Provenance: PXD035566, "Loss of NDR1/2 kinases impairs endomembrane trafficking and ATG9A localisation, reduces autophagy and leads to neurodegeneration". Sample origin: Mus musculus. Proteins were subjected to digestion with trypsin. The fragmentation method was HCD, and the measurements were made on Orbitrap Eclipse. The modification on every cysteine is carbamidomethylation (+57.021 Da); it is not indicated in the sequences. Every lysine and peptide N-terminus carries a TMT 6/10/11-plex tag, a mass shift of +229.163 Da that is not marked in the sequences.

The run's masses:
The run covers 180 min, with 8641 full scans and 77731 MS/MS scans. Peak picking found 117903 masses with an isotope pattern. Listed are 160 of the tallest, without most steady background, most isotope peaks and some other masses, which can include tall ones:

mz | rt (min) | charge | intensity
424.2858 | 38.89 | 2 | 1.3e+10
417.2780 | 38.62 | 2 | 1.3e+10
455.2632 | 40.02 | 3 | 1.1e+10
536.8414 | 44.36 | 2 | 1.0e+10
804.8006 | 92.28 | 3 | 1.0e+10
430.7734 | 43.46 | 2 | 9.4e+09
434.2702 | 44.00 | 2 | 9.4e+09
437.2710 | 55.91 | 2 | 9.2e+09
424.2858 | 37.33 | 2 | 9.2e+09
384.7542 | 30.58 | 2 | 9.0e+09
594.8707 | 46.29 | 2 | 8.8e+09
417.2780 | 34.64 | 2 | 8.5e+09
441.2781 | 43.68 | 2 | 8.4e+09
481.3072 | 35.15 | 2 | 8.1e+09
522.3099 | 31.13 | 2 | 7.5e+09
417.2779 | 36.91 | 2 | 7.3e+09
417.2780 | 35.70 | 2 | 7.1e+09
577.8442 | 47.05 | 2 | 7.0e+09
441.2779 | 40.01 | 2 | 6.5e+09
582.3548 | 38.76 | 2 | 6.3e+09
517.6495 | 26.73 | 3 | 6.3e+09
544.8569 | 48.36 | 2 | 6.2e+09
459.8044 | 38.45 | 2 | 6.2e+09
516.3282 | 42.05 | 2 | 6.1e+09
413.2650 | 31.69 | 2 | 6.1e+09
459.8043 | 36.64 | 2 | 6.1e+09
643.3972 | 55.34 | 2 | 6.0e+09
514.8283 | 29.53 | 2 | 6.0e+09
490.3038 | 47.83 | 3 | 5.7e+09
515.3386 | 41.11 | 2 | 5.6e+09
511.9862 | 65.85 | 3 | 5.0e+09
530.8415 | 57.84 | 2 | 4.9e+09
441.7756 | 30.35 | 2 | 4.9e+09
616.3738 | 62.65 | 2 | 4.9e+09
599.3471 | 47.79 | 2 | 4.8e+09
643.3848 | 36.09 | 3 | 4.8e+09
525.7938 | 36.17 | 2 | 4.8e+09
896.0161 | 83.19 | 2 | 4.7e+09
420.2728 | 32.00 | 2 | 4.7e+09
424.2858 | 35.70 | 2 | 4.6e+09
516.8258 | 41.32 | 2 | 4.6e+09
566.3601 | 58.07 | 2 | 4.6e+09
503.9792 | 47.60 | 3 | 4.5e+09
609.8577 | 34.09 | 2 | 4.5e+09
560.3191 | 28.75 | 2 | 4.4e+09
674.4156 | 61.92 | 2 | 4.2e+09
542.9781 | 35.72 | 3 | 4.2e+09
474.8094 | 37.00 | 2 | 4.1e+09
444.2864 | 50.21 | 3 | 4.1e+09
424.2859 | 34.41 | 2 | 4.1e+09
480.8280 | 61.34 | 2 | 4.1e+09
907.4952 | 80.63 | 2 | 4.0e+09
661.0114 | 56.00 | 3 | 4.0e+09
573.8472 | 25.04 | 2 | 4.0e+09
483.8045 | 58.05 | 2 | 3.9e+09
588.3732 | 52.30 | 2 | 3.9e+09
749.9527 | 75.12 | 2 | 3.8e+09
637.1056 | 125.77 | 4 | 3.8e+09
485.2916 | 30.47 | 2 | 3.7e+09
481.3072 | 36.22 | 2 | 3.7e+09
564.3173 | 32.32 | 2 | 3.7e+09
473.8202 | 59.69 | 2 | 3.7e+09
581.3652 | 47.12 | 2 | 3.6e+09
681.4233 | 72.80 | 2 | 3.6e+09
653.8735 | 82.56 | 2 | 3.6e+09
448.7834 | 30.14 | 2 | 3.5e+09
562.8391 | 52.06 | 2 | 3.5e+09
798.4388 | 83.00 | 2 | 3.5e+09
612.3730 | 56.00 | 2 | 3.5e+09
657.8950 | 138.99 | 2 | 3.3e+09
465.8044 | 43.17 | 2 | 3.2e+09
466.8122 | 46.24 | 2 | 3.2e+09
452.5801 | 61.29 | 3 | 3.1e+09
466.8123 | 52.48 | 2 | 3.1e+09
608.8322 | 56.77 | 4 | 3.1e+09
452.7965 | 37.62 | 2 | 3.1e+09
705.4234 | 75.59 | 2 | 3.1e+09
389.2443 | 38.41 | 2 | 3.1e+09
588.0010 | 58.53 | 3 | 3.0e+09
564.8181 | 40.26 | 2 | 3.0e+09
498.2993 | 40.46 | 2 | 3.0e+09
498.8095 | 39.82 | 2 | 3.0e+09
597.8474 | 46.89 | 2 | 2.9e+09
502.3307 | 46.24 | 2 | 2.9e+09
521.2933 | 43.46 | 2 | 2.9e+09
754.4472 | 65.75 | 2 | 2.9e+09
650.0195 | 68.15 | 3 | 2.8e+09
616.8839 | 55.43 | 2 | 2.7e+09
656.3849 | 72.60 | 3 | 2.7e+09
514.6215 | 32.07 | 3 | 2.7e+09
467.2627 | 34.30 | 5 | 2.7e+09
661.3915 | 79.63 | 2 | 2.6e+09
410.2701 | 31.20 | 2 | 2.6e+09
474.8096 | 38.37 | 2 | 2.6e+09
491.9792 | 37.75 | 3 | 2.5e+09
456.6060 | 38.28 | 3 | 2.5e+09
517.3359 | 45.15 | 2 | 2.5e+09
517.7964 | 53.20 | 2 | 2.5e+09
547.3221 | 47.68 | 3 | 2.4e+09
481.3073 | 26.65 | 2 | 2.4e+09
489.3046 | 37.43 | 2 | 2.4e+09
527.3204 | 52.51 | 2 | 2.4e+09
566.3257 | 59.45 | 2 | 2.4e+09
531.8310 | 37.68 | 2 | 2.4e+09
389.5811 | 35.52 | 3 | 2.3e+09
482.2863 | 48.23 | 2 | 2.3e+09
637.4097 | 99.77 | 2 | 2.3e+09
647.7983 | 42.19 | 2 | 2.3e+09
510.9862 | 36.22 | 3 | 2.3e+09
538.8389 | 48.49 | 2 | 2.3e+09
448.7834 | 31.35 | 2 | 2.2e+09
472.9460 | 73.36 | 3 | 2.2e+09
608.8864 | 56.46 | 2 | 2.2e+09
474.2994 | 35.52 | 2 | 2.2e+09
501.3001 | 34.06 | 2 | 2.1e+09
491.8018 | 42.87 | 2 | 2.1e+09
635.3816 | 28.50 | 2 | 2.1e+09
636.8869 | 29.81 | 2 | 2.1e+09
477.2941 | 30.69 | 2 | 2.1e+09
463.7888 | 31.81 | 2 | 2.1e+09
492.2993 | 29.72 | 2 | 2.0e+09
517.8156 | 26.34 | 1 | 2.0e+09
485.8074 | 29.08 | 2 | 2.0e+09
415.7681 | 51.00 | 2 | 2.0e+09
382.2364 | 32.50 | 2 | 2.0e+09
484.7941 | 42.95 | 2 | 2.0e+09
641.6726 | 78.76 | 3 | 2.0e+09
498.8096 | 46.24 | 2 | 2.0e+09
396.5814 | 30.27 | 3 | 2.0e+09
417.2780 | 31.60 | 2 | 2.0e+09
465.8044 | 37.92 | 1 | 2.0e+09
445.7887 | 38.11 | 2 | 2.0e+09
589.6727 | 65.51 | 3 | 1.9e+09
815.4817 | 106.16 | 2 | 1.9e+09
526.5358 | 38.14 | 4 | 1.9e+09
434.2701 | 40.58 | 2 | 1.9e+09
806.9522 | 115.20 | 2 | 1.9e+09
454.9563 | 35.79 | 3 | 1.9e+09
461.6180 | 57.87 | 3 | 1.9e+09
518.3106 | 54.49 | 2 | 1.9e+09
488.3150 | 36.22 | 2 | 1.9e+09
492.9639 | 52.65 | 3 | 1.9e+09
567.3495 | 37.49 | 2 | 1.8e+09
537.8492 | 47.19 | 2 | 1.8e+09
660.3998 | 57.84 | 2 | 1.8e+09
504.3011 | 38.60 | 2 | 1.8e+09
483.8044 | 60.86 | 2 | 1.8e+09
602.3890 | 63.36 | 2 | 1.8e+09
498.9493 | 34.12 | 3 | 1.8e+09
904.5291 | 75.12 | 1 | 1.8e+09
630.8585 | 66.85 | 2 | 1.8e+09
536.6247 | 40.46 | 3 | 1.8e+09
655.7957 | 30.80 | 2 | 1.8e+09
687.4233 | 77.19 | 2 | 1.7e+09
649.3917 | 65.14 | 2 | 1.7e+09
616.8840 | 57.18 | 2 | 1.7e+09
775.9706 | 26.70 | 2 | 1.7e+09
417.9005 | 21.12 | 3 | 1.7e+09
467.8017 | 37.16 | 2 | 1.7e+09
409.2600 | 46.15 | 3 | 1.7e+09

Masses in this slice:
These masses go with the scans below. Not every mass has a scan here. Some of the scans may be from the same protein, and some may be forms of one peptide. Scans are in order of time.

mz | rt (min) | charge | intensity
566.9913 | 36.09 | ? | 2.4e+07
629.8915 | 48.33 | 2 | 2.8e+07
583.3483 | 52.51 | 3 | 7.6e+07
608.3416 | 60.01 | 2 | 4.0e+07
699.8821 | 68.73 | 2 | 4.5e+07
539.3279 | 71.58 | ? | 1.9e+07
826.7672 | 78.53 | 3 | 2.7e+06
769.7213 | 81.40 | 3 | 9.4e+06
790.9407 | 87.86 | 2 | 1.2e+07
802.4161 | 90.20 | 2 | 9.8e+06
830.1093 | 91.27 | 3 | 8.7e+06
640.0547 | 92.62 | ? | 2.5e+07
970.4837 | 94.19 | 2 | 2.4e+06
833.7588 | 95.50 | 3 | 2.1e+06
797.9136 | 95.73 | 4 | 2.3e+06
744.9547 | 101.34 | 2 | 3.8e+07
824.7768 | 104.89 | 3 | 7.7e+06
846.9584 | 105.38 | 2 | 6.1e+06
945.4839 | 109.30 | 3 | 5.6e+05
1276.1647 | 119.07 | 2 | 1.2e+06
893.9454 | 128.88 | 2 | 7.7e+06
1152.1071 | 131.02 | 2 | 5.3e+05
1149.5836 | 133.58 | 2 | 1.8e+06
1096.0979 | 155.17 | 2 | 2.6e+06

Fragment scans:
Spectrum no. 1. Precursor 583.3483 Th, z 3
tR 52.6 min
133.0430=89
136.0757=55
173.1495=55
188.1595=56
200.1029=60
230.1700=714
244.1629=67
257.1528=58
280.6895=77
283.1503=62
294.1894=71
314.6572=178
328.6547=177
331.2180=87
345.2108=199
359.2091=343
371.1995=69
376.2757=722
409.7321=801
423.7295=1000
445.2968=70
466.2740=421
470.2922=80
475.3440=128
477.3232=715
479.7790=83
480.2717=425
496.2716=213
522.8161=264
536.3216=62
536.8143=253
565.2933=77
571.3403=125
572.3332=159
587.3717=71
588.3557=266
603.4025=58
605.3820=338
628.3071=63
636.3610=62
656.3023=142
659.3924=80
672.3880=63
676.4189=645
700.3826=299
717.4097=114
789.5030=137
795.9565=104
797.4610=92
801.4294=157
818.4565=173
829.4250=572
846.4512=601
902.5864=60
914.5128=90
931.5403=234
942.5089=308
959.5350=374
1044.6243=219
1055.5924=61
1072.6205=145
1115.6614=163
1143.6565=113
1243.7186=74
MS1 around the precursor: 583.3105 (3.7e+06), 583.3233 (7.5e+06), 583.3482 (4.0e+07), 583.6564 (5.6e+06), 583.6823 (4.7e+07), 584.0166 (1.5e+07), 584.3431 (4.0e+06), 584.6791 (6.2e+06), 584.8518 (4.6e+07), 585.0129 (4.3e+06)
Explained peaks: 376.28: y1, 477.32: y2, 605.38: y3, 676.42: y4, 789.50: y5, 902.59: y6, 331.22: b1, 244.16: b2(2+), 717.41: b4, 359.21: b4(2+), 846.45: b5, 423.73: b5(2+), 959.54: b6, 480.27: b6(2+), 1072.62: b7, 536.81: b7(2+), 1143.66: b8, 572.33: b8(2+), 636.36: b9(2+), 587.37: y3-H2O, 294.19: y3-H2O(2+), 659.39: y4-NH3, 1243.72: y9-H2O, 470.29: b2-NH3, 571.34: b3-NH3, 700.38: b4-NH3, 829.43: b5-NH3, 942.51: b6-NH3, 1055.59: b7-NH3, 818.46: a5, 931.54: a6, 1044.62: a7, 1115.66: a8, 200.10: int AQ, 230.17: cleaved tag
Rank 1: TRTEELIAQTK - 99%
Protein: Neurolysin, mitochondrial (Nln, Q91YP2)

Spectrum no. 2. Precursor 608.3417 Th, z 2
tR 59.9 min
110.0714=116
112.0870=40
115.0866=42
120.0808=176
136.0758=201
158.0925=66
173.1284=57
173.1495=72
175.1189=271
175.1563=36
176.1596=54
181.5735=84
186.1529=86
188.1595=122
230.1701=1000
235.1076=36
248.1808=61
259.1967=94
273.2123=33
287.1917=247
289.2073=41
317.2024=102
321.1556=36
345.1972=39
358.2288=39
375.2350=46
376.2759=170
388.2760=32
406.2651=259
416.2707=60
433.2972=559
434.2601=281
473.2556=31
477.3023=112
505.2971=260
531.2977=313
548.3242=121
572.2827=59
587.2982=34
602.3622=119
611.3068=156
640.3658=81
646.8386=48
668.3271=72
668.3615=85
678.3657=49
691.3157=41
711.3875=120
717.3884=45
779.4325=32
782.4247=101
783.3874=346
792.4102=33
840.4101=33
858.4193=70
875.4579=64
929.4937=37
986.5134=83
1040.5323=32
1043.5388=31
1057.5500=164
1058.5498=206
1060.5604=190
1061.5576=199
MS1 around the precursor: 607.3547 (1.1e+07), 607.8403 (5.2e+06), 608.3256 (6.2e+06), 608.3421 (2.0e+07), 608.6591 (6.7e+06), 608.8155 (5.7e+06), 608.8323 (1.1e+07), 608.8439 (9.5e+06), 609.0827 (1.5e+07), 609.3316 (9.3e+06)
Explained peaks: 376.28: y1, 433.30: y2, 548.32: y3, 711.39: y4, 782.42: y5, 929.49: y6, 287.19: b1, 434.26: b2, 505.30: b3, 668.36: b4, 783.39: b5, 840.41: b6, 416.27: y2-NH3, 531.30: y3-NH3, 259.20: a1, 406.27: a2, 477.30: a3, 640.37: a4, 235.11: int AY, 120.08: immonium F, 136.08: immonium Y, 230.17: cleaved tag
Rank 1: GFAYDGK - 99%
Protein: Neurolysin, mitochondrial (Nln, Q91YP2)
Further peaks fit a co-eluting peptide: SVDFNRGTDNITVR, charge 3, m/z 608.32; its peaks: 175.12: y1, 375.24: y3, 602.36: y5, 678.37: b4, 717.39: y6, 792.41: b5, 875.46: y8

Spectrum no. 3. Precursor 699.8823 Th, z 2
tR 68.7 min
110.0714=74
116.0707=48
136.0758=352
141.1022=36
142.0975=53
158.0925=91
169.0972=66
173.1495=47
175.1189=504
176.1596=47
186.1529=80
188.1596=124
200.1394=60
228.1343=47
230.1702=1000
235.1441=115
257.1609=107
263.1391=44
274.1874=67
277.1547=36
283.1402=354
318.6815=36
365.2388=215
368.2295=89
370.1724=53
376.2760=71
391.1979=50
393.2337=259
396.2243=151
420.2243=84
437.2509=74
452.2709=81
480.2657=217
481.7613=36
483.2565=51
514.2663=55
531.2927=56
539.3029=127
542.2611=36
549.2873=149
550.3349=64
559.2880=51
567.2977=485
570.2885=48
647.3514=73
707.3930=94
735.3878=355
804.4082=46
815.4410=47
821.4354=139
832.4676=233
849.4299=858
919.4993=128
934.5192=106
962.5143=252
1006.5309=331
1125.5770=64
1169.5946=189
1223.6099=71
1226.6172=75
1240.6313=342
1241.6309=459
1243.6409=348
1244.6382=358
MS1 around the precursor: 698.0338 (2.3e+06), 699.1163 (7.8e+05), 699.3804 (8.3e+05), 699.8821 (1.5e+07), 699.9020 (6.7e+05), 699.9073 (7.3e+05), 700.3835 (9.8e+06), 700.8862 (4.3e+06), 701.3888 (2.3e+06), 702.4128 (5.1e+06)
Explained peaks: 175.12: y1, 274.19: y2, 437.25: y3, 550.33: y4, 832.47: y7, 919.50: y8, 1006.53: y9, 393.23: b1, 480.27: b2, 567.30: b3, 735.39: b5, 849.43: b6, 962.51: b7, 1125.58: b8, 158.09: y1-NH3, 257.16: y2-NH3, 420.22: y3-NH3, 647.35: y5-NH3, 815.44: y7-NH3, 549.29: b3-H2O, 365.24: a1, 452.27: a2, 539.30: a3, 707.39: a5, 821.44: a6, 934.52: a7, 141.10: int PA-CO, 169.10: int PA, 200.14: int NL-CO, 228.13: int NL, 235.14: int YV-CO, 263.14: int YV, 277.15: int LY, 283.14: int PAN, 370.17: int SPAN, 391.20: int NLY, 396.22: int PANL, 559.29: int PANLY, 136.08: immonium Y, 230.17: cleaved tag
Rank 1: YSSPANLYVR - 99%
Protein: Receptor-type tyrosine-protein phosphatase S (Ptprs, B0V2N1)

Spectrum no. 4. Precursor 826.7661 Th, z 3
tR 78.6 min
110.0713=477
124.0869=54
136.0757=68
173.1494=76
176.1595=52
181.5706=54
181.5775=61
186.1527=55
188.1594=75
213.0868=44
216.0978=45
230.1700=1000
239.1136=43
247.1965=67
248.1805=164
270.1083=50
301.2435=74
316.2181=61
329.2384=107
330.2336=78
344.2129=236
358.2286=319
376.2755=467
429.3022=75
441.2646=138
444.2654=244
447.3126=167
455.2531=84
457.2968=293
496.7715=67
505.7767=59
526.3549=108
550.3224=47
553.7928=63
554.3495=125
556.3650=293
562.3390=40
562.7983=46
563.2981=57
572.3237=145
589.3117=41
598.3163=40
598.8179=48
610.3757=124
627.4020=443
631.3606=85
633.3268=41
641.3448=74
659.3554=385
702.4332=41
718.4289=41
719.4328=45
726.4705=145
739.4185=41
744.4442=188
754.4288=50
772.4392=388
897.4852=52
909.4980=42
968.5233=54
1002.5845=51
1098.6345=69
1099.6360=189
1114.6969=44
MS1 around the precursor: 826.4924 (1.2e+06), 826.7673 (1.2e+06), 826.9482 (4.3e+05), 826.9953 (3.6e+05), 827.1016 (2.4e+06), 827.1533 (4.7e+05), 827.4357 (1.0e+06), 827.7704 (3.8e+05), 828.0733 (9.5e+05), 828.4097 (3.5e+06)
Explained peaks: 376.28: y1, 447.31: y2, 610.38: y3, 739.42: y4, 897.49: y6, 968.52: y7, 598.82: y9(2+), 329.24: b1, 444.27: b2, 572.32: b3, 659.36: b4, 772.44: b5, 909.50: b6, 455.25: b6(2+), 505.78: b7(2+), 562.80: b8(2+), 598.32: b9(2+), 429.30: y2-H2O, 641.34: b4-H2O, 754.43: b5-H2O, 496.77: b7-H2O(2+), 553.79: b8-H2O(2+), 589.31: b9-H2O(2+), 301.24: a1, 631.36: a4, 744.44: a5, 216.10: int QS, 239.11: int HT, 110.07: immonium H, 136.08: immonium Y, 230.17: cleaved tag, 563.30: b8(2+) 13C
Rank 1: VDQSLHTNASLDAASEYAK - 99%
Protein: Neurolysin, mitochondrial (Nln, Q91YP2)
Further peaks fit a co-eluting peptide: NPLPPSVGVADK, charge 2, m/z 826.49; its peaks: 441.26: b2, 554.35: b3, 562.34: y3, 718.43: y5, 1098.63: y9

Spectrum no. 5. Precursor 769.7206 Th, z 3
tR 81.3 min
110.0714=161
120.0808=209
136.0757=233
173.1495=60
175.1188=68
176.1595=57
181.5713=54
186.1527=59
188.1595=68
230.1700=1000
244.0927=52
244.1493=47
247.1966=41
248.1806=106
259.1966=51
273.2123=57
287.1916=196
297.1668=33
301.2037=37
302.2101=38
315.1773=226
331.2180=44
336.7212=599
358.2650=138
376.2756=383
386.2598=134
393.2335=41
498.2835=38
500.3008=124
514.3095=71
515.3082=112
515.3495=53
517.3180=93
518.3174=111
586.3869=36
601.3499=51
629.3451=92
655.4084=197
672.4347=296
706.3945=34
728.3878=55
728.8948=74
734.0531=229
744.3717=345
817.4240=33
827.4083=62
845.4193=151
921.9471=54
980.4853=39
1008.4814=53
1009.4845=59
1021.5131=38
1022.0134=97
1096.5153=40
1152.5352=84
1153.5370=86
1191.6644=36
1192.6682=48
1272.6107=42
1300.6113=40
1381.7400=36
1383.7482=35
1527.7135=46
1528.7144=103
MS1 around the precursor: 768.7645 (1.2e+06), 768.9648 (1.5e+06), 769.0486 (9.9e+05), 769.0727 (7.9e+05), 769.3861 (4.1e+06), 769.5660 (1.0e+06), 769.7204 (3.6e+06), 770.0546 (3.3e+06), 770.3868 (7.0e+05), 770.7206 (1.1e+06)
Explained peaks: no ion series assigned
Rank 1: no peptide assigned

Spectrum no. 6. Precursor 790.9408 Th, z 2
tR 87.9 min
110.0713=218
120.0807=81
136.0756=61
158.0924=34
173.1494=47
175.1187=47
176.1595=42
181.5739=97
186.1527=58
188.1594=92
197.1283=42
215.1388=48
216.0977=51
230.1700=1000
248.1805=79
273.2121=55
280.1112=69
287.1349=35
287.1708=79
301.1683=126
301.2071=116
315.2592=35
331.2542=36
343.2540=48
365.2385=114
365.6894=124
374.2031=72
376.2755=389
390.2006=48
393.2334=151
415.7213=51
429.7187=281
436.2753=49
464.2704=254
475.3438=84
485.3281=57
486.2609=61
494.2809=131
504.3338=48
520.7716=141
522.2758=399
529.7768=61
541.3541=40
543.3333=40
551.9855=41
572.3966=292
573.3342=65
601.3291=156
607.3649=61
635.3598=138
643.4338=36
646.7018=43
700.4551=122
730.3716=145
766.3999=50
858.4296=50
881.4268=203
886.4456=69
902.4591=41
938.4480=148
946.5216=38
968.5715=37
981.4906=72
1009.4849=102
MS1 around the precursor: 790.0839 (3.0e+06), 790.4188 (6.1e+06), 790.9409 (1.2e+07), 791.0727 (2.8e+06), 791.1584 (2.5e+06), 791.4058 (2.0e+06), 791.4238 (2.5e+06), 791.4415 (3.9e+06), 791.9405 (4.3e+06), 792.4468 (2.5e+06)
Explained peaks: 376.28: y1, 475.34: y2, 572.40: y3, 643.43: y4, 700.46: y5, 946.52: y7, 393.23: b1, 522.28: b2, 635.36: b3, 766.40: b4, 881.43: b5, 938.45: b6, 1009.48: b7, 365.24: a1, 494.28: a2, 607.36: a3, 981.49: a7, 136.08: immonium Y, 230.17: cleaved tag
Rank 1: YEIMDGAPVK - 99%
Protein: Vacuolar protein sorting-associated protein 26A (Vps26a, P40336)

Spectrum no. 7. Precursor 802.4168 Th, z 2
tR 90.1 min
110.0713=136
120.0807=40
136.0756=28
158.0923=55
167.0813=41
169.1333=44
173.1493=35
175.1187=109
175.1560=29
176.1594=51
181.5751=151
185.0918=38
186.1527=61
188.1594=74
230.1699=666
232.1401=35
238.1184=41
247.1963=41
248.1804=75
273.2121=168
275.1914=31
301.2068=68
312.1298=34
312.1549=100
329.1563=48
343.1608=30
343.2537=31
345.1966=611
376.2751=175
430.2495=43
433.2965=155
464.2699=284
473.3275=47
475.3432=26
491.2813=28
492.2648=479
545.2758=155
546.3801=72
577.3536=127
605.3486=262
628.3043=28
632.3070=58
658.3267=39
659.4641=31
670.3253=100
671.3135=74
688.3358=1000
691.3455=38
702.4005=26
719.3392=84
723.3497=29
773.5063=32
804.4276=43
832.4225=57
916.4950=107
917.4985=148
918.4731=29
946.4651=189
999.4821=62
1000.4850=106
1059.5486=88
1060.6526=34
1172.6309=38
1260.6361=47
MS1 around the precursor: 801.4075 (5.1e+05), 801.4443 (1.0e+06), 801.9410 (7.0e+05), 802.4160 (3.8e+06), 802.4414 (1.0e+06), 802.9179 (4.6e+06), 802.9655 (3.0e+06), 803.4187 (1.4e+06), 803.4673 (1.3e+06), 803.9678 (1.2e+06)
Explained peaks: 175.12: y1, 232.14: y2, 688.34: y7, 999.48: y10, 345.20: b1, 492.26: b2, 605.35: b3, 702.40: b4, 916.50: b6, 158.09: y1-NH3, 329.16: y3-NH3, 670.33: y7-H2O, 671.31: y7-NH3, 464.27: a2, 577.35: a3, 167.08: int PS-H2O, 185.09: int PS, 312.15: int PVD, 343.16: int PSAS, 120.08: immonium F, 230.17: cleaved tag
Rank 1: DFLPVDPSASNGR - 99%
Protein: Receptor-type tyrosine-protein phosphatase S (Ptprs, B0V2N1)

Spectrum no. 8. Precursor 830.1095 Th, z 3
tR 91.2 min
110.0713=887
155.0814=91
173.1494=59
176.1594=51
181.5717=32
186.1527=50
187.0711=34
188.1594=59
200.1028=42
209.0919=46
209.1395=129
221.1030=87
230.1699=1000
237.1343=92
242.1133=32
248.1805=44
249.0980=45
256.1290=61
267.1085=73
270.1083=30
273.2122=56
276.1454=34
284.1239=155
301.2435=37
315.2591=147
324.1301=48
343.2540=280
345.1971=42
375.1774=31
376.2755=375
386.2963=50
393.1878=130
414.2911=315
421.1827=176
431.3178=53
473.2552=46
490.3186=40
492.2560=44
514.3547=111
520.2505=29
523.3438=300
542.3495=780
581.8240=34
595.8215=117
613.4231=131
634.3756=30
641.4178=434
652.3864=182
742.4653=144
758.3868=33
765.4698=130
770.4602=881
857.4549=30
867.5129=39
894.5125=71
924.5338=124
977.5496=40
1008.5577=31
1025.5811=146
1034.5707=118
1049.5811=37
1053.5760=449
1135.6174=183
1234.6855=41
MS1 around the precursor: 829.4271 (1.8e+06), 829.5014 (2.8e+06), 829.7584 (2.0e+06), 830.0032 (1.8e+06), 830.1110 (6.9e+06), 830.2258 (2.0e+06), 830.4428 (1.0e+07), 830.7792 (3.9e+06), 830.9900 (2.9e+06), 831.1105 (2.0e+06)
Explained peaks: 376.28: y1, 523.34: y2, 652.39: y3, 765.47: y4, 894.51: y5, 343.25: b1, 414.29: b2, 542.35: b3, 641.42: b4, 770.46: b5, 867.51: b6, 924.53: b7, 1053.58: b8, 595.82: b9(2+), 634.38: y3-H2O, 977.55: y6-CH4SO, 1034.57: y7-CH4SO, 1135.62: y8-CH4SO, 1234.69: y9-CH4SO, 315.26: a1, 386.30: a2, 514.35: a3, 613.42: a4, 742.47: a5, 1025.58: a8, 155.08: int PG, 187.07: int GE, 200.10: int AQ, 209.14: int HV-CO, 237.13: int HV, 249.10: int EH-H2O, 267.11: int EH, 284.12: int EPG, 324.13: int GEH, 421.18: int PGEH, 520.25: int PGEHV, 110.07: immonium H, 230.17: cleaved tag
Rank 1: LAQVEPGEHVTGM[Oxidation]ELEFK - 99%
Protein: Receptor-type tyrosine-protein phosphatase S (Ptprs, B0V2N1)

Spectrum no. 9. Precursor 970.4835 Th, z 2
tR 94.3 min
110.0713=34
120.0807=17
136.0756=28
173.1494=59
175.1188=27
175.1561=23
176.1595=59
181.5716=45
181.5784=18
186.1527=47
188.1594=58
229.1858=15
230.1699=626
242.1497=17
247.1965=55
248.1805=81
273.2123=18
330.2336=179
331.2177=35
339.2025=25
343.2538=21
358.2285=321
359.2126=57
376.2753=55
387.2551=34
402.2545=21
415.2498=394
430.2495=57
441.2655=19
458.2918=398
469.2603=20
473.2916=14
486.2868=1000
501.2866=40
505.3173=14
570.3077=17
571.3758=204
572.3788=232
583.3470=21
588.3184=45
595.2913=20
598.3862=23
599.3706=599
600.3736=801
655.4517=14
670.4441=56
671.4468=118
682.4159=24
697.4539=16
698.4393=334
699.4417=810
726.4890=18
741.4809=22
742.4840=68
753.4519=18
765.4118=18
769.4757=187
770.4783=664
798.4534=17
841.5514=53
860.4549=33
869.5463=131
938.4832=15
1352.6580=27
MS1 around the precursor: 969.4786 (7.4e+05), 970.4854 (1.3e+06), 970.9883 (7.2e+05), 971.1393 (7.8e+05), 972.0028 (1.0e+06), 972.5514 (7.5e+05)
Explained peaks: 175.12: y1, 1352.66: y13, 359.21: b1, 430.25: b2, 501.29: b3, 588.32: b4, 798.45: b6, 570.31: b4-H2O, 331.22: a1, 402.25: a2, 473.29: a3, 136.08: immonium Y, 230.17: cleaved tag
Rank 1: EAASPLQAMSSYTAAGR - 40%
Protein: Neurolysin, mitochondrial (Nln, Q91YP2), if the peptide is right

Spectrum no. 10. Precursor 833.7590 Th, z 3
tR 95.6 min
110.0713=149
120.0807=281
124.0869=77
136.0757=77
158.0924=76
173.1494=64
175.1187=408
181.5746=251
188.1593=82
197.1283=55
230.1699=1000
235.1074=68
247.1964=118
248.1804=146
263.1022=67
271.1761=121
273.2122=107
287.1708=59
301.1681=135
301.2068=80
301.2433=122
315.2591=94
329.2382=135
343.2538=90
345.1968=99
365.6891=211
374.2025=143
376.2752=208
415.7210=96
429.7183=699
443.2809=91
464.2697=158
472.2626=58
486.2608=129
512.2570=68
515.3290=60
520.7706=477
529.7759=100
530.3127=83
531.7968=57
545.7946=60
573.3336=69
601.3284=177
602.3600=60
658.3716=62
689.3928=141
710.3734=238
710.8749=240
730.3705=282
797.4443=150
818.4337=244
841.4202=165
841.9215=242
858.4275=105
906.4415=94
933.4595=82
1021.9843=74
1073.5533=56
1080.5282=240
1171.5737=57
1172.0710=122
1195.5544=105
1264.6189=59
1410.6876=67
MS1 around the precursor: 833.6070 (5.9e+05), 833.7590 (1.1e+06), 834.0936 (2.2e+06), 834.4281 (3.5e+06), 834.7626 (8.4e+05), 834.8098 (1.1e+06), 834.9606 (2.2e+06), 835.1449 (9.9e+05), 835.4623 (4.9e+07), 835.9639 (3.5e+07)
Explained peaks: 175.12: y1, 515.33: y5, 602.36: y6, 689.39: y7, 345.20: y7(2+), 818.43: y8, 933.46: y9, 1080.53: y10, 1195.55: y11, 329.24: b1, 443.28: b2, 530.31: b3, 658.37: b4, 545.79: b7(2+), 710.37: b10(2+), 841.42: b12(2+), 158.09: y1-NH3, 271.18: y2-NH3, 797.44: b5-NH3, 1073.55: b7-NH3, 301.24: a1, 120.08: immonium F, 230.17: cleaved tag, 710.87: b10(2+) 13C, 841.92: b12(2+) 13C
Rank 1: VNSQRFETIDFDESSGAVLR - 99%
Protein: Receptor-type tyrosine-protein phosphatase S (Ptprs, B0V2N1)

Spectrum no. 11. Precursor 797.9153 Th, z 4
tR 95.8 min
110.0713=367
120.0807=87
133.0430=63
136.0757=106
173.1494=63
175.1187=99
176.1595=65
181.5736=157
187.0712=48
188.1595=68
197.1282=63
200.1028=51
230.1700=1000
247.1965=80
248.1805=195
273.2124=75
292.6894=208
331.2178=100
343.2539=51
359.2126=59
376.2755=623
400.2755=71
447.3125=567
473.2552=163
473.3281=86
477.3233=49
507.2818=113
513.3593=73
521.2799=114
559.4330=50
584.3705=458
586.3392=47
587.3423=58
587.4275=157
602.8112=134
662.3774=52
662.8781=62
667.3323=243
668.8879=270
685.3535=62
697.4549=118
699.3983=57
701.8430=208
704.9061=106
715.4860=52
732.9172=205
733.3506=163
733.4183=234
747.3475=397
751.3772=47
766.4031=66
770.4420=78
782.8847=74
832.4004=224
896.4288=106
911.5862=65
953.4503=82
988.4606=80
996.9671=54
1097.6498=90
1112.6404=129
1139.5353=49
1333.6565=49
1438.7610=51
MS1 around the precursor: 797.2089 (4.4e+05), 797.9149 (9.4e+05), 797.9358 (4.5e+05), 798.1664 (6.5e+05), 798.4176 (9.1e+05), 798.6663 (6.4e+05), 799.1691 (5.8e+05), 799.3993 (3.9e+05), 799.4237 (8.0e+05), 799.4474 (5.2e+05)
Explained peaks: 376.28: y1, 447.31: y2, 697.45: y4, 911.59: y6, 1097.65: y8, 331.22: b1, 584.37: b3, 292.69: b3(2+), 699.40: b4, 521.28: b7(2+), 602.81: b8(2+), 1333.66: b9, 667.33: b9(2+), 747.35: b10(2+), 832.40: b12(2+), 896.43: b13(2+), 953.45: b14(2+), 996.97: b15(2+), 1139.54: b18(2+), 988.46: b15-NH3(2+), 400.28: a2, 187.07: int GE, 200.10: int AQ, 110.07: immonium H, 133.04: immonium C(cam), 136.08: immonium Y, 230.17: cleaved tag
Rank 1: TPRDENVYECVAQNSVGEITIHAK - 99%
Protein: Receptor-type tyrosine-protein phosphatase S (Ptprs, B0V2N1)

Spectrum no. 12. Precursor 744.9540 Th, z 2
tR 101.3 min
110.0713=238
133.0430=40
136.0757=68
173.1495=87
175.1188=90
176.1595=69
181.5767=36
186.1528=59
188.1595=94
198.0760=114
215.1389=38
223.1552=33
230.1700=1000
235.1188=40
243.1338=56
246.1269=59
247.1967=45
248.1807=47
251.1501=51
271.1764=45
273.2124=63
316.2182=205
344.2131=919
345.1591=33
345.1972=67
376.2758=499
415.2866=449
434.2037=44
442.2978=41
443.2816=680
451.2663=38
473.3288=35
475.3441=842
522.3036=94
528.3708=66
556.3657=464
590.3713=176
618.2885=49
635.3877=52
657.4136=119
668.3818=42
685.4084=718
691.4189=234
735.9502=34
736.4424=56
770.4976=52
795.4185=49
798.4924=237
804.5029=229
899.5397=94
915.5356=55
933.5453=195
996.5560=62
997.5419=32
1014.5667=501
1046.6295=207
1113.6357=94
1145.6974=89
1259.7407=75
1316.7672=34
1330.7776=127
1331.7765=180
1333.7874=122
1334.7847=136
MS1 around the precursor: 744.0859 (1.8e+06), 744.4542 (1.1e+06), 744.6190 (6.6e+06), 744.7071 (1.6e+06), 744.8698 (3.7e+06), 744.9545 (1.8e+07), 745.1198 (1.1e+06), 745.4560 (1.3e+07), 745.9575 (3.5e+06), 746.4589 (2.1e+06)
Explained peaks: 376.28: y1, 475.34: y2, 590.37: y3, 691.42: y4, 804.50: y5, 933.55: y6, 1046.63: y7, 1145.70: y8, 344.21: b1, 443.28: b2, 556.37: b3, 685.41: b4, 798.49: b5, 899.54: b6, 1014.57: b7, 1113.64: b8, 915.54: y6-H2O, 668.38: b4-NH3, 996.56: b7-H2O, 997.54: b7-NH3, 316.22: a1, 415.29: a2, 528.37: a3, 657.41: a4, 770.50: a5, 735.95: p-H2O(2+), 736.44: p-NH3(2+), 215.14: int LT, 243.13: int LE, 230.17: cleaved tag
Rank 1: NVLELTDVK - 99%
Protein: Receptor-type tyrosine-protein phosphatase S (Ptprs, B0V2N1)

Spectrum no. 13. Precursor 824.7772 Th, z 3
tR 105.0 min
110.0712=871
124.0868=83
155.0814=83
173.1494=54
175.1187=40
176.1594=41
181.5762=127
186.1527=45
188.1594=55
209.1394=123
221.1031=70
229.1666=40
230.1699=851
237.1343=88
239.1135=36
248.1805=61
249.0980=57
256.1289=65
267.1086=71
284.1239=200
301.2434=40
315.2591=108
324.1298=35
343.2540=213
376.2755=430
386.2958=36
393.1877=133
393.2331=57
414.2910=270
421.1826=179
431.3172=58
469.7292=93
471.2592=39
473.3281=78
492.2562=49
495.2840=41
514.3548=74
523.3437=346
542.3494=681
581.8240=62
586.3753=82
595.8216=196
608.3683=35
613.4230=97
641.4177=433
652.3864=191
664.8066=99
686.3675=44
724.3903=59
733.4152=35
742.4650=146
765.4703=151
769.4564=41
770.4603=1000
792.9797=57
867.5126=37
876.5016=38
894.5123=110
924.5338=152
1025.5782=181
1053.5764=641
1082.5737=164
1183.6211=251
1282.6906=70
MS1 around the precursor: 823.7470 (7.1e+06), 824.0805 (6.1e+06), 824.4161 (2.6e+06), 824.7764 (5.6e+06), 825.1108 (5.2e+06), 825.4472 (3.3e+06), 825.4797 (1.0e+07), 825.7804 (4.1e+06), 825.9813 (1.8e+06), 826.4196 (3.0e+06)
Compared with scan 8, this peptide measures about 16.00 Da lighter. The peaks in common include scan 8's b7, b8, b9(2+), y1, y2, y3, y4 and y5.
Explained peaks: 376.28: y1, 523.34: y2, 652.39: y3, 765.47: y4, 894.51: y5, 1082.57: y7, 1183.62: y8, 1282.69: y9, 343.25: b1, 414.29: b2, 542.35: b3, 641.42: b4, 770.46: b5, 867.51: b6, 924.53: b7, 1053.58: b8, 595.82: b9(2+), 724.39: b12(2+), 876.50: y5-H2O, 315.26: a1, 386.30: a2, 514.35: a3, 613.42: a4, 742.47: a5, 1025.58: a8, 155.08: int PG, 209.14: int HV-CO, 237.13: int HV, 239.11: int EH-CO, 249.10: int EH-H2O, 267.11: int EH, 284.12: int EPG, 324.13: int GEH, 421.18: int PGEH, 110.07: immonium H, 230.17: cleaved tag
Rank 1: LAQVEPGEHVTGMELEFK - 99%
Protein: Receptor-type tyrosine-protein phosphatase S (Ptprs, B0V2N1)

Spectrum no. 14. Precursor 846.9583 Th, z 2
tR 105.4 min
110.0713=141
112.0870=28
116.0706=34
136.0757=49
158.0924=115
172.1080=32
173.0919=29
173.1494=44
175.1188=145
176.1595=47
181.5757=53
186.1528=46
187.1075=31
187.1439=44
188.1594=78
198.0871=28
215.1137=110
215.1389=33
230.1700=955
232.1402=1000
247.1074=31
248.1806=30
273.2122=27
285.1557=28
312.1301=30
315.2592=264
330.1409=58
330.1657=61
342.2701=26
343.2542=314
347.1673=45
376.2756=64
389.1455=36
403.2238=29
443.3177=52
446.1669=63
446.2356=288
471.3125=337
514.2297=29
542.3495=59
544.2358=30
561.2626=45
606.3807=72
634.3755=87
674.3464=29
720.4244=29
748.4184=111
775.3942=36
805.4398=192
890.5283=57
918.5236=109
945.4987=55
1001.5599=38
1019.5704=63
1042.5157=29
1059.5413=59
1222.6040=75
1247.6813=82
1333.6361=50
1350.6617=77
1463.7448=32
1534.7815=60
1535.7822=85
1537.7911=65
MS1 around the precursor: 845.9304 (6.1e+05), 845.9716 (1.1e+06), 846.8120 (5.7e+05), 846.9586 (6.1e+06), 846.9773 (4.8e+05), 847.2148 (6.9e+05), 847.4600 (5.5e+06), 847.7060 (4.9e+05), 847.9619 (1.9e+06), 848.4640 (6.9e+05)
Explained peaks: 175.12: y1, 232.14: y2, 347.17: y3, 446.24: y4, 561.26: y5, 674.35: y6, 775.39: y7, 945.50: y9, 1059.54: y10, 1222.60: y11, 1350.66: y12, 343.25: b1, 471.31: b2, 634.38: b3, 748.42: b4, 805.44: b5, 918.52: b6, 1019.57: b7, 1247.68: b9, 158.09: y1-NH3, 215.11: y2-NH3, 330.14: y3-NH3, 544.24: y5-NH3, 1042.52: y10-NH3, 1333.64: y12-NH3, 1001.56: b7-H2O, 315.26: a1, 443.32: a2, 606.38: a3, 720.42: a4, 890.53: a6, 187.14: int LT-CO, 215.14: int LT, 285.16: int NGL, 330.17: int TLD, 112.09: immonium R-NH3, 136.08: immonium Y, 230.17: cleaved tag
Rank 1: IQYNGLTLDVDGR - 99%
Protein: Receptor-type tyrosine-protein phosphatase S (Ptprs, B0V2N1)

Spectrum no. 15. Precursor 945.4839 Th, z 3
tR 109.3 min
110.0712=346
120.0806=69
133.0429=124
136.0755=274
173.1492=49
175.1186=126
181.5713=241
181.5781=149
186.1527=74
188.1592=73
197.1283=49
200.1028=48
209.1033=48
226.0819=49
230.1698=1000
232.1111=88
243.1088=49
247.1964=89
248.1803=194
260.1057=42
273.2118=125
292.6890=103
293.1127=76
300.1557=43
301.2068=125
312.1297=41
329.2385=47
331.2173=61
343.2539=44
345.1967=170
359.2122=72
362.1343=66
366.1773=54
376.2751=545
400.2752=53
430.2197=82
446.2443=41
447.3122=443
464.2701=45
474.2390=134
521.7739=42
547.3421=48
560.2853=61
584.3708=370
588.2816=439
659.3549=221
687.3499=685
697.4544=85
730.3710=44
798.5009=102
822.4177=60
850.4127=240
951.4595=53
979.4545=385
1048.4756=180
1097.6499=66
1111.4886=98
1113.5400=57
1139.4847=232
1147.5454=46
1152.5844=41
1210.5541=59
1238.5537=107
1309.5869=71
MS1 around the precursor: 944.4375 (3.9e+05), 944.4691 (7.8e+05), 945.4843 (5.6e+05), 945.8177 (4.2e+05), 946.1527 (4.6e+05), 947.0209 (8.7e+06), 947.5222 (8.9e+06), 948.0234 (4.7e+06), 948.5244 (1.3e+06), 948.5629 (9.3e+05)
Compared with scan 11, this peptide measures about 354.20 Da lighter. Shared peaks include scan 11's y1, y2, y4 and y8. Shifted by that mass: that scan's b4 to 345.20 (b1 here), b9 to 979.45 (b6 here).
Explained peaks: 376.28: y1, 447.31: y2, 584.37: y3, 292.69: y3(2+), 697.45: y4, 798.50: y5, 1097.65: y8, 345.20: b1, 474.24: b2, 588.28: b3, 687.35: b4, 850.41: b5, 979.45: b6, 1139.48: b7, 1238.55: b8, 1309.59: b9, 446.24: a2, 560.29: a3, 659.35: a4, 822.42: a5, 951.46: a6, 1111.49: a7, 1210.55: a8, 200.10: int AQ, 209.10: int HA, 232.11: int CV-CO, 243.11: int QN, 260.11: int CV, 293.11: int YE, 300.16: int GEI, 110.07: immonium H, 133.04: immonium C(cam), 136.08: immonium Y, 230.17: cleaved tag
Rank 1: DENVYECVAQNSVGEITIHAK - 99%
Protein: Receptor-type tyrosine-protein phosphatase S (Ptprs, B0V2N1)

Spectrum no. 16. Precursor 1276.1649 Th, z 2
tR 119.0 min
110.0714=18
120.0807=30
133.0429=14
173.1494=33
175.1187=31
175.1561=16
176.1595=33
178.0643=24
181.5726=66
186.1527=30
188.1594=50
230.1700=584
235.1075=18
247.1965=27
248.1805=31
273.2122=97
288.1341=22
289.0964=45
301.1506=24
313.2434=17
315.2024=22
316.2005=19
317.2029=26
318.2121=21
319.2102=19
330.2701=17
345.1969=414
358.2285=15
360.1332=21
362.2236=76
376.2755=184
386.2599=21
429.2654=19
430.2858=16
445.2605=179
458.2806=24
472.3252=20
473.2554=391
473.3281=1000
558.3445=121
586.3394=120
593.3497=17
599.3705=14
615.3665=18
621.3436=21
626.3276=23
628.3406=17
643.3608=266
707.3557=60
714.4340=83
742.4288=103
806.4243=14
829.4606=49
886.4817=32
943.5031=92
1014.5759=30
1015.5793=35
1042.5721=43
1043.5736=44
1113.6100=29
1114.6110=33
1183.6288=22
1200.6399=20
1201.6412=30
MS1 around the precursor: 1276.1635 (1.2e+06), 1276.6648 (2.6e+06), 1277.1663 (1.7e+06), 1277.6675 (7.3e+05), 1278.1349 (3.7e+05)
Explained peaks: 376.28: y1, 473.33: y2, 345.20: b1, 473.26: b2, 586.34: b3, 643.36: b4, 742.43: b5, 829.46: b6, 886.48: b7, 943.50: b8, 1042.57: b9, 1113.61: b10, 1200.64: b11, 317.20: a1, 445.26: a2, 558.34: a3, 615.37: a4, 714.43: a5, 1014.58: a9, 235.11: int SF, 289.10: int CQ, 301.15: int QAT, 360.13: int CQA, 120.08: immonium F, 133.04: immonium C(cam), 230.17: cleaved tag, 1015.58: a9 13C, 1043.57: b9 13C, 1114.61: b10 13C, 1201.64: b11 13C
Rank 1: DQIGVSGGVASFVCQATGDPK - 99%
Protein: Receptor-type tyrosine-protein phosphatase S (Ptprs, B0V2N1)

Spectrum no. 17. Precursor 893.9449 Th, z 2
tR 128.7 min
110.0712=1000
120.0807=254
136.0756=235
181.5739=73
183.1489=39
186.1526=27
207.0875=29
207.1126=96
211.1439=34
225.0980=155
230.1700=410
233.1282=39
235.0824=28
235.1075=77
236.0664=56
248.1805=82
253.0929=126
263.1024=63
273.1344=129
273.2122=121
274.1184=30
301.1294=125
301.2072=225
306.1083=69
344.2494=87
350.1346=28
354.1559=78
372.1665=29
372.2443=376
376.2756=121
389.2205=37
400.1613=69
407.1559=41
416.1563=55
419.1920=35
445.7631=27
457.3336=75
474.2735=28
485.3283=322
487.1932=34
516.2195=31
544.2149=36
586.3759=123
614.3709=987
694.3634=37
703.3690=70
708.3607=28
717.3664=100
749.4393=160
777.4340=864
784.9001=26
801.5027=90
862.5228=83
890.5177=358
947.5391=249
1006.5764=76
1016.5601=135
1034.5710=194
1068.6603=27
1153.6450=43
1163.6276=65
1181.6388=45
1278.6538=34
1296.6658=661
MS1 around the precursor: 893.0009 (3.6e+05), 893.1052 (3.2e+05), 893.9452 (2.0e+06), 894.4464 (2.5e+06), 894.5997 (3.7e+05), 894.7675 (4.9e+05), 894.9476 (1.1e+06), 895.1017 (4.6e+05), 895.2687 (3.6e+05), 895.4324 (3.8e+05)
Explained peaks: 301.21: b1, 372.24: b2, 485.33: b3, 614.37: b4, 777.43: b5, 890.52: b6, 947.54: b7, 1034.57: b8, 1181.64: b9, 1296.67: b10, 717.37: b11(2+), 1016.56: b8-H2O, 1163.63: b9-H2O, 1278.65: b10-H2O, 708.36: b11-H2O(2+), 273.21: a1, 344.25: a2, 457.33: a3, 586.38: a4, 749.44: a5, 862.52: a6, 1006.58: a8, 1153.65: a9, 207.11: int SF-CO, 225.10: int DH-CO, 235.11: int SF, 253.09: int DH, 263.10: int FD, 273.13: int HY-CO, 301.13: int HY, 350.13: int SFD, 372.17: int HYA, 400.16: int FDH, 407.16: int GSFD, 416.16: int DHY, 487.19: int SFDH, 110.07: immonium H, 120.08: immonium F, 136.08: immonium Y, 230.17: cleaved tag
Rank 1: AALEYLGSFDHYAT - 99%
Protein: Receptor-type tyrosine-protein phosphatase S (Ptprs, B0V2N1) (or a close relative)

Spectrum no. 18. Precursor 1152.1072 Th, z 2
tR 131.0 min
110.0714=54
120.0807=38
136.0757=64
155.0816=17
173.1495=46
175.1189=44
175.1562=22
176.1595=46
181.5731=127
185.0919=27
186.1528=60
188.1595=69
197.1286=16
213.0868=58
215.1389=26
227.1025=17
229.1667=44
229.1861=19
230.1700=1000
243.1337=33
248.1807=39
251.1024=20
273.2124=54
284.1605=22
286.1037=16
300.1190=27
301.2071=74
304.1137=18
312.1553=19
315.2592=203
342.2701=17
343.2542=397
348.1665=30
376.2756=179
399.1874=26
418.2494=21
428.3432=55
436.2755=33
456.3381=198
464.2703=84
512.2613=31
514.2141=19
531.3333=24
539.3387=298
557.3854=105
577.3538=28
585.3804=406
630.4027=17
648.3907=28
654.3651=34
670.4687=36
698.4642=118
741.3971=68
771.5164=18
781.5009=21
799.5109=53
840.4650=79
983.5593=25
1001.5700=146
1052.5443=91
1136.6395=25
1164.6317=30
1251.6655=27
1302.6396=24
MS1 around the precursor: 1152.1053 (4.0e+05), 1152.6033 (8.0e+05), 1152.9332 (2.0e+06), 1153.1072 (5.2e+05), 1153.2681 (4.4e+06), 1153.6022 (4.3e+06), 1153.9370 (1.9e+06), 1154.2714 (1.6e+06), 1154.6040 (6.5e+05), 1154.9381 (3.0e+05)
Explained peaks: 376.28: y1, 539.34: y2, 654.37: y3, 741.40: y4, 840.47: y5, 1052.54: y7, 1302.64: y9, 343.25: b1, 456.34: b2, 585.38: b3, 698.46: b4, 799.51: b5, 1001.57: b7, 1164.63: b8, 1251.67: b9, 781.50: b5-H2O, 983.56: b7-H2O, 315.26: a1, 428.34: a2, 557.39: a3, 670.47: a4, 771.52: a5, 1136.64: a8, 185.09: int SP, 197.13: int LT-H2O, 213.09: int PD, 215.14: int LT, 243.13: int LE, 251.10: int YS, 286.10: int TSD-H2O, 300.12: int SPD, 304.11: int TSD, 312.16: int PDV, 399.19: int SPDV, 514.21: int PDVSD, 136.08: immonium Y, 230.17: cleaved tag
Rank 1: LLELTSDYSPDVSDYK - 99%
Protein: Coilin (Coil, Q5SU73)

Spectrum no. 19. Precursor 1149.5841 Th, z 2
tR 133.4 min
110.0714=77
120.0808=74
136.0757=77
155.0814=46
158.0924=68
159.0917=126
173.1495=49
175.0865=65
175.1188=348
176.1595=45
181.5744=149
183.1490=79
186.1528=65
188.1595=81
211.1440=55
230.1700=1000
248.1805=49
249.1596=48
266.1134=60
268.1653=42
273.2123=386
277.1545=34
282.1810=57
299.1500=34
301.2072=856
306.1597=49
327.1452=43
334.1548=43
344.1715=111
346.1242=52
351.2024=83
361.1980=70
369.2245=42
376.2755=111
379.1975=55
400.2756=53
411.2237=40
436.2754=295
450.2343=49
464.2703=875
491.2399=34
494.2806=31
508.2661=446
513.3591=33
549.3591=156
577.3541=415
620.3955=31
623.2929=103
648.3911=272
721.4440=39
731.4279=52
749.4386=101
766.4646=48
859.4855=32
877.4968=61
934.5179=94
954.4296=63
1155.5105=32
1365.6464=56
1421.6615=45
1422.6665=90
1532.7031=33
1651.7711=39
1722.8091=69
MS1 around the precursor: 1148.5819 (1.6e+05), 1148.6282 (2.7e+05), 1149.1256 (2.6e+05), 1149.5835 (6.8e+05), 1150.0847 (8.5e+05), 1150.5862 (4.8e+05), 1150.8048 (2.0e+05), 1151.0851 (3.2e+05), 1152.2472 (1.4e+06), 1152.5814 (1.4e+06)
Explained peaks: 175.12: y1, 361.20: y2, 508.27: y3, 623.29: y4, 954.43: y7, 1421.66: y12, 301.21: b1, 464.27: b2, 577.35: b3, 648.39: b4, 749.44: b5, 877.50: b6, 934.52: b7, 158.09: y1-NH3, 344.17: y2-NH3, 491.24: y3-NH3, 1532.70: y13-NH3, 731.43: b5-H2O, 859.49: b6-H2O, 273.21: a1, 436.28: a2, 549.36: a3, 620.40: a4, 721.44: a5, 155.08: int GP, 183.15: int PL-CO, 211.14: int PL, 249.16: int YI-CO, 268.17: int GPL, 277.15: int YI, 282.18: int PLA, 306.16: int FW-CO, 334.15: int FW, 346.12: int TED, 411.22: int PLAE, 120.08: immonium F, 136.08: immonium Y, 159.09: immonium W, 230.17: cleaved tag
Rank 1: AYIATQGPLAETTEDFWR - 99%
Protein: Receptor-type tyrosine-protein phosphatase S (Ptprs, B0V2N1) (or a close relative)

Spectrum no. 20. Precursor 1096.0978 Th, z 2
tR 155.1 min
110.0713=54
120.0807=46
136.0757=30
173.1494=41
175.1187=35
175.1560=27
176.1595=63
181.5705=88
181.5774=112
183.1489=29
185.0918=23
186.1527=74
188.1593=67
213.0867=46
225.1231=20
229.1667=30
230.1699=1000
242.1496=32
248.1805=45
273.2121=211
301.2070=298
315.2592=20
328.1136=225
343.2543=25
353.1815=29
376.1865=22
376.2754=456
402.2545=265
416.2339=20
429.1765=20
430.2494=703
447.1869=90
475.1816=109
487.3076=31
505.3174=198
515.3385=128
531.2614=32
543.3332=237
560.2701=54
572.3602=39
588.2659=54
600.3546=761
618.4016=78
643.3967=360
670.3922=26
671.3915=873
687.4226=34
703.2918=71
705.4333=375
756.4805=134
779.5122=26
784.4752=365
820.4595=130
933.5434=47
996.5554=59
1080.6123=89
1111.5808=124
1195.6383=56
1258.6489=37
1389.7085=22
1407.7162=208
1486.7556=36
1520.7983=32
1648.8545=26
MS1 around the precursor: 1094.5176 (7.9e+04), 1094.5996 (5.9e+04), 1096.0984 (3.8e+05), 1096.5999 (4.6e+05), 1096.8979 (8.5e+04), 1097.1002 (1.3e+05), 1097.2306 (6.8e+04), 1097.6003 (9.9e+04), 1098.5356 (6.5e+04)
Explained peaks: 376.28: y1, 505.32: y2, 618.40: y3, 705.43: y4, 820.46: y5, 933.54: y6, 1080.61: y7, 1195.64: y8, 1407.72: y10, 1520.80: y11, 1648.85: y13, 301.21: b1, 430.25: b2, 543.33: b3, 600.35: b4, 671.39: b5, 784.48: b6, 996.56: b8, 1111.58: b9, 1258.65: b10, 1486.76: b12, 487.31: y2-H2O, 687.42: y4-H2O, 1389.71: y10-H2O, 273.21: a1, 402.25: a2, 515.34: a3, 572.36: a4, 643.40: a5, 756.48: a6, 185.09: int PD-CO, 213.09: int PD, 242.15: int LGA, 328.11: int PDD, 376.19: int DFI, 475.18: int PDDF, 588.27: int PDDFI, 703.29: int PDDFID, 120.08: immonium F, 230.17: cleaved tag
Rank 1: AELGALPDDFIDSLEK - 99%
Protein: Neurolysin, mitochondrial (Nln, Q91YP2)

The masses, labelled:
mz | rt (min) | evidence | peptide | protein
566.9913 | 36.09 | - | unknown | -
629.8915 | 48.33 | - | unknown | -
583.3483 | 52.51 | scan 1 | TRTEELIAQTK | Nln
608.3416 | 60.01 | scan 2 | GFAYDGK | Nln
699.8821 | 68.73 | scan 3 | YSSPANLYVR | Ptprs
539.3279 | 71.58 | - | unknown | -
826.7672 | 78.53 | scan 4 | VDQSLHTNASLDAASEYAK | Nln
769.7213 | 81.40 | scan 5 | unknown | -
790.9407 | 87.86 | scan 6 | YEIMDGAPVK | Vps26a
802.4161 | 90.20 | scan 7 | DFLPVDPSASNGR | Ptprs
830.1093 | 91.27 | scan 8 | LAQVEPGEHVTGM[Oxidation]ELEFK | Ptprs
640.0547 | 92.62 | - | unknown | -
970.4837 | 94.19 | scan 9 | EAASPLQAMSSYTAAGR (only a guess) | Nln, if the peptide is right
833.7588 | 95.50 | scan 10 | VNSQRFETIDFDESSGAVLR | Ptprs
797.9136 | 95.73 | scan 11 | TPRDENVYECVAQNSVGEITIHAK | Ptprs
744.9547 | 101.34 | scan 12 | NVLELTDVK | Ptprs
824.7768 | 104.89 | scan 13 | LAQVEPGEHVTGMELEFK | Ptprs
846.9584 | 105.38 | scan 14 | IQYNGLTLDVDGR | Ptprs
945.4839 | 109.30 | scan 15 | DENVYECVAQNSVGEITIHAK | Ptprs
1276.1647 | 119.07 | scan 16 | DQIGVSGGVASFVCQATGDPK | Ptprs
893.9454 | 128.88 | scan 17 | AALEYLGSFDHYAT | Ptprs (or a close relative)
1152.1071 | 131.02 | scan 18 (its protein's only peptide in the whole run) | LLELTSDYSPDVSDYK | Coil (rests on one peptide)
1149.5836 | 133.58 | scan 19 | AYIATQGPLAETTEDFWR | Ptprs (or a close relative)
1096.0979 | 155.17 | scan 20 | AELGALPDDFIDSLEK | Nln

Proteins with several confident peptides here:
- Scans 1, 2, 4 and 20: 4 peptides of Neurolysin, mitochondrial (Nln, Q91YP2). These scans cover residues 59-69, 218-233, 349-355 and 584-602 of its 704 residues. Scan 9 may belong here too.
- Scans 3, 7, 8, 10, 11, 12, 13, 14, 15, 16, 17 and 19: 11 peptides of Receptor-type tyrosine-protein phosphatase S (Ptprs, B0V2N1). These scans cover residues 41-61, 73-92, 98-121, 171-183, 217-226, 283-291, 1043-1055, 1627-1644, 1708-1725 and 1894-1907 of its 1907 residues. 2 of the peptides could also come from a close relative.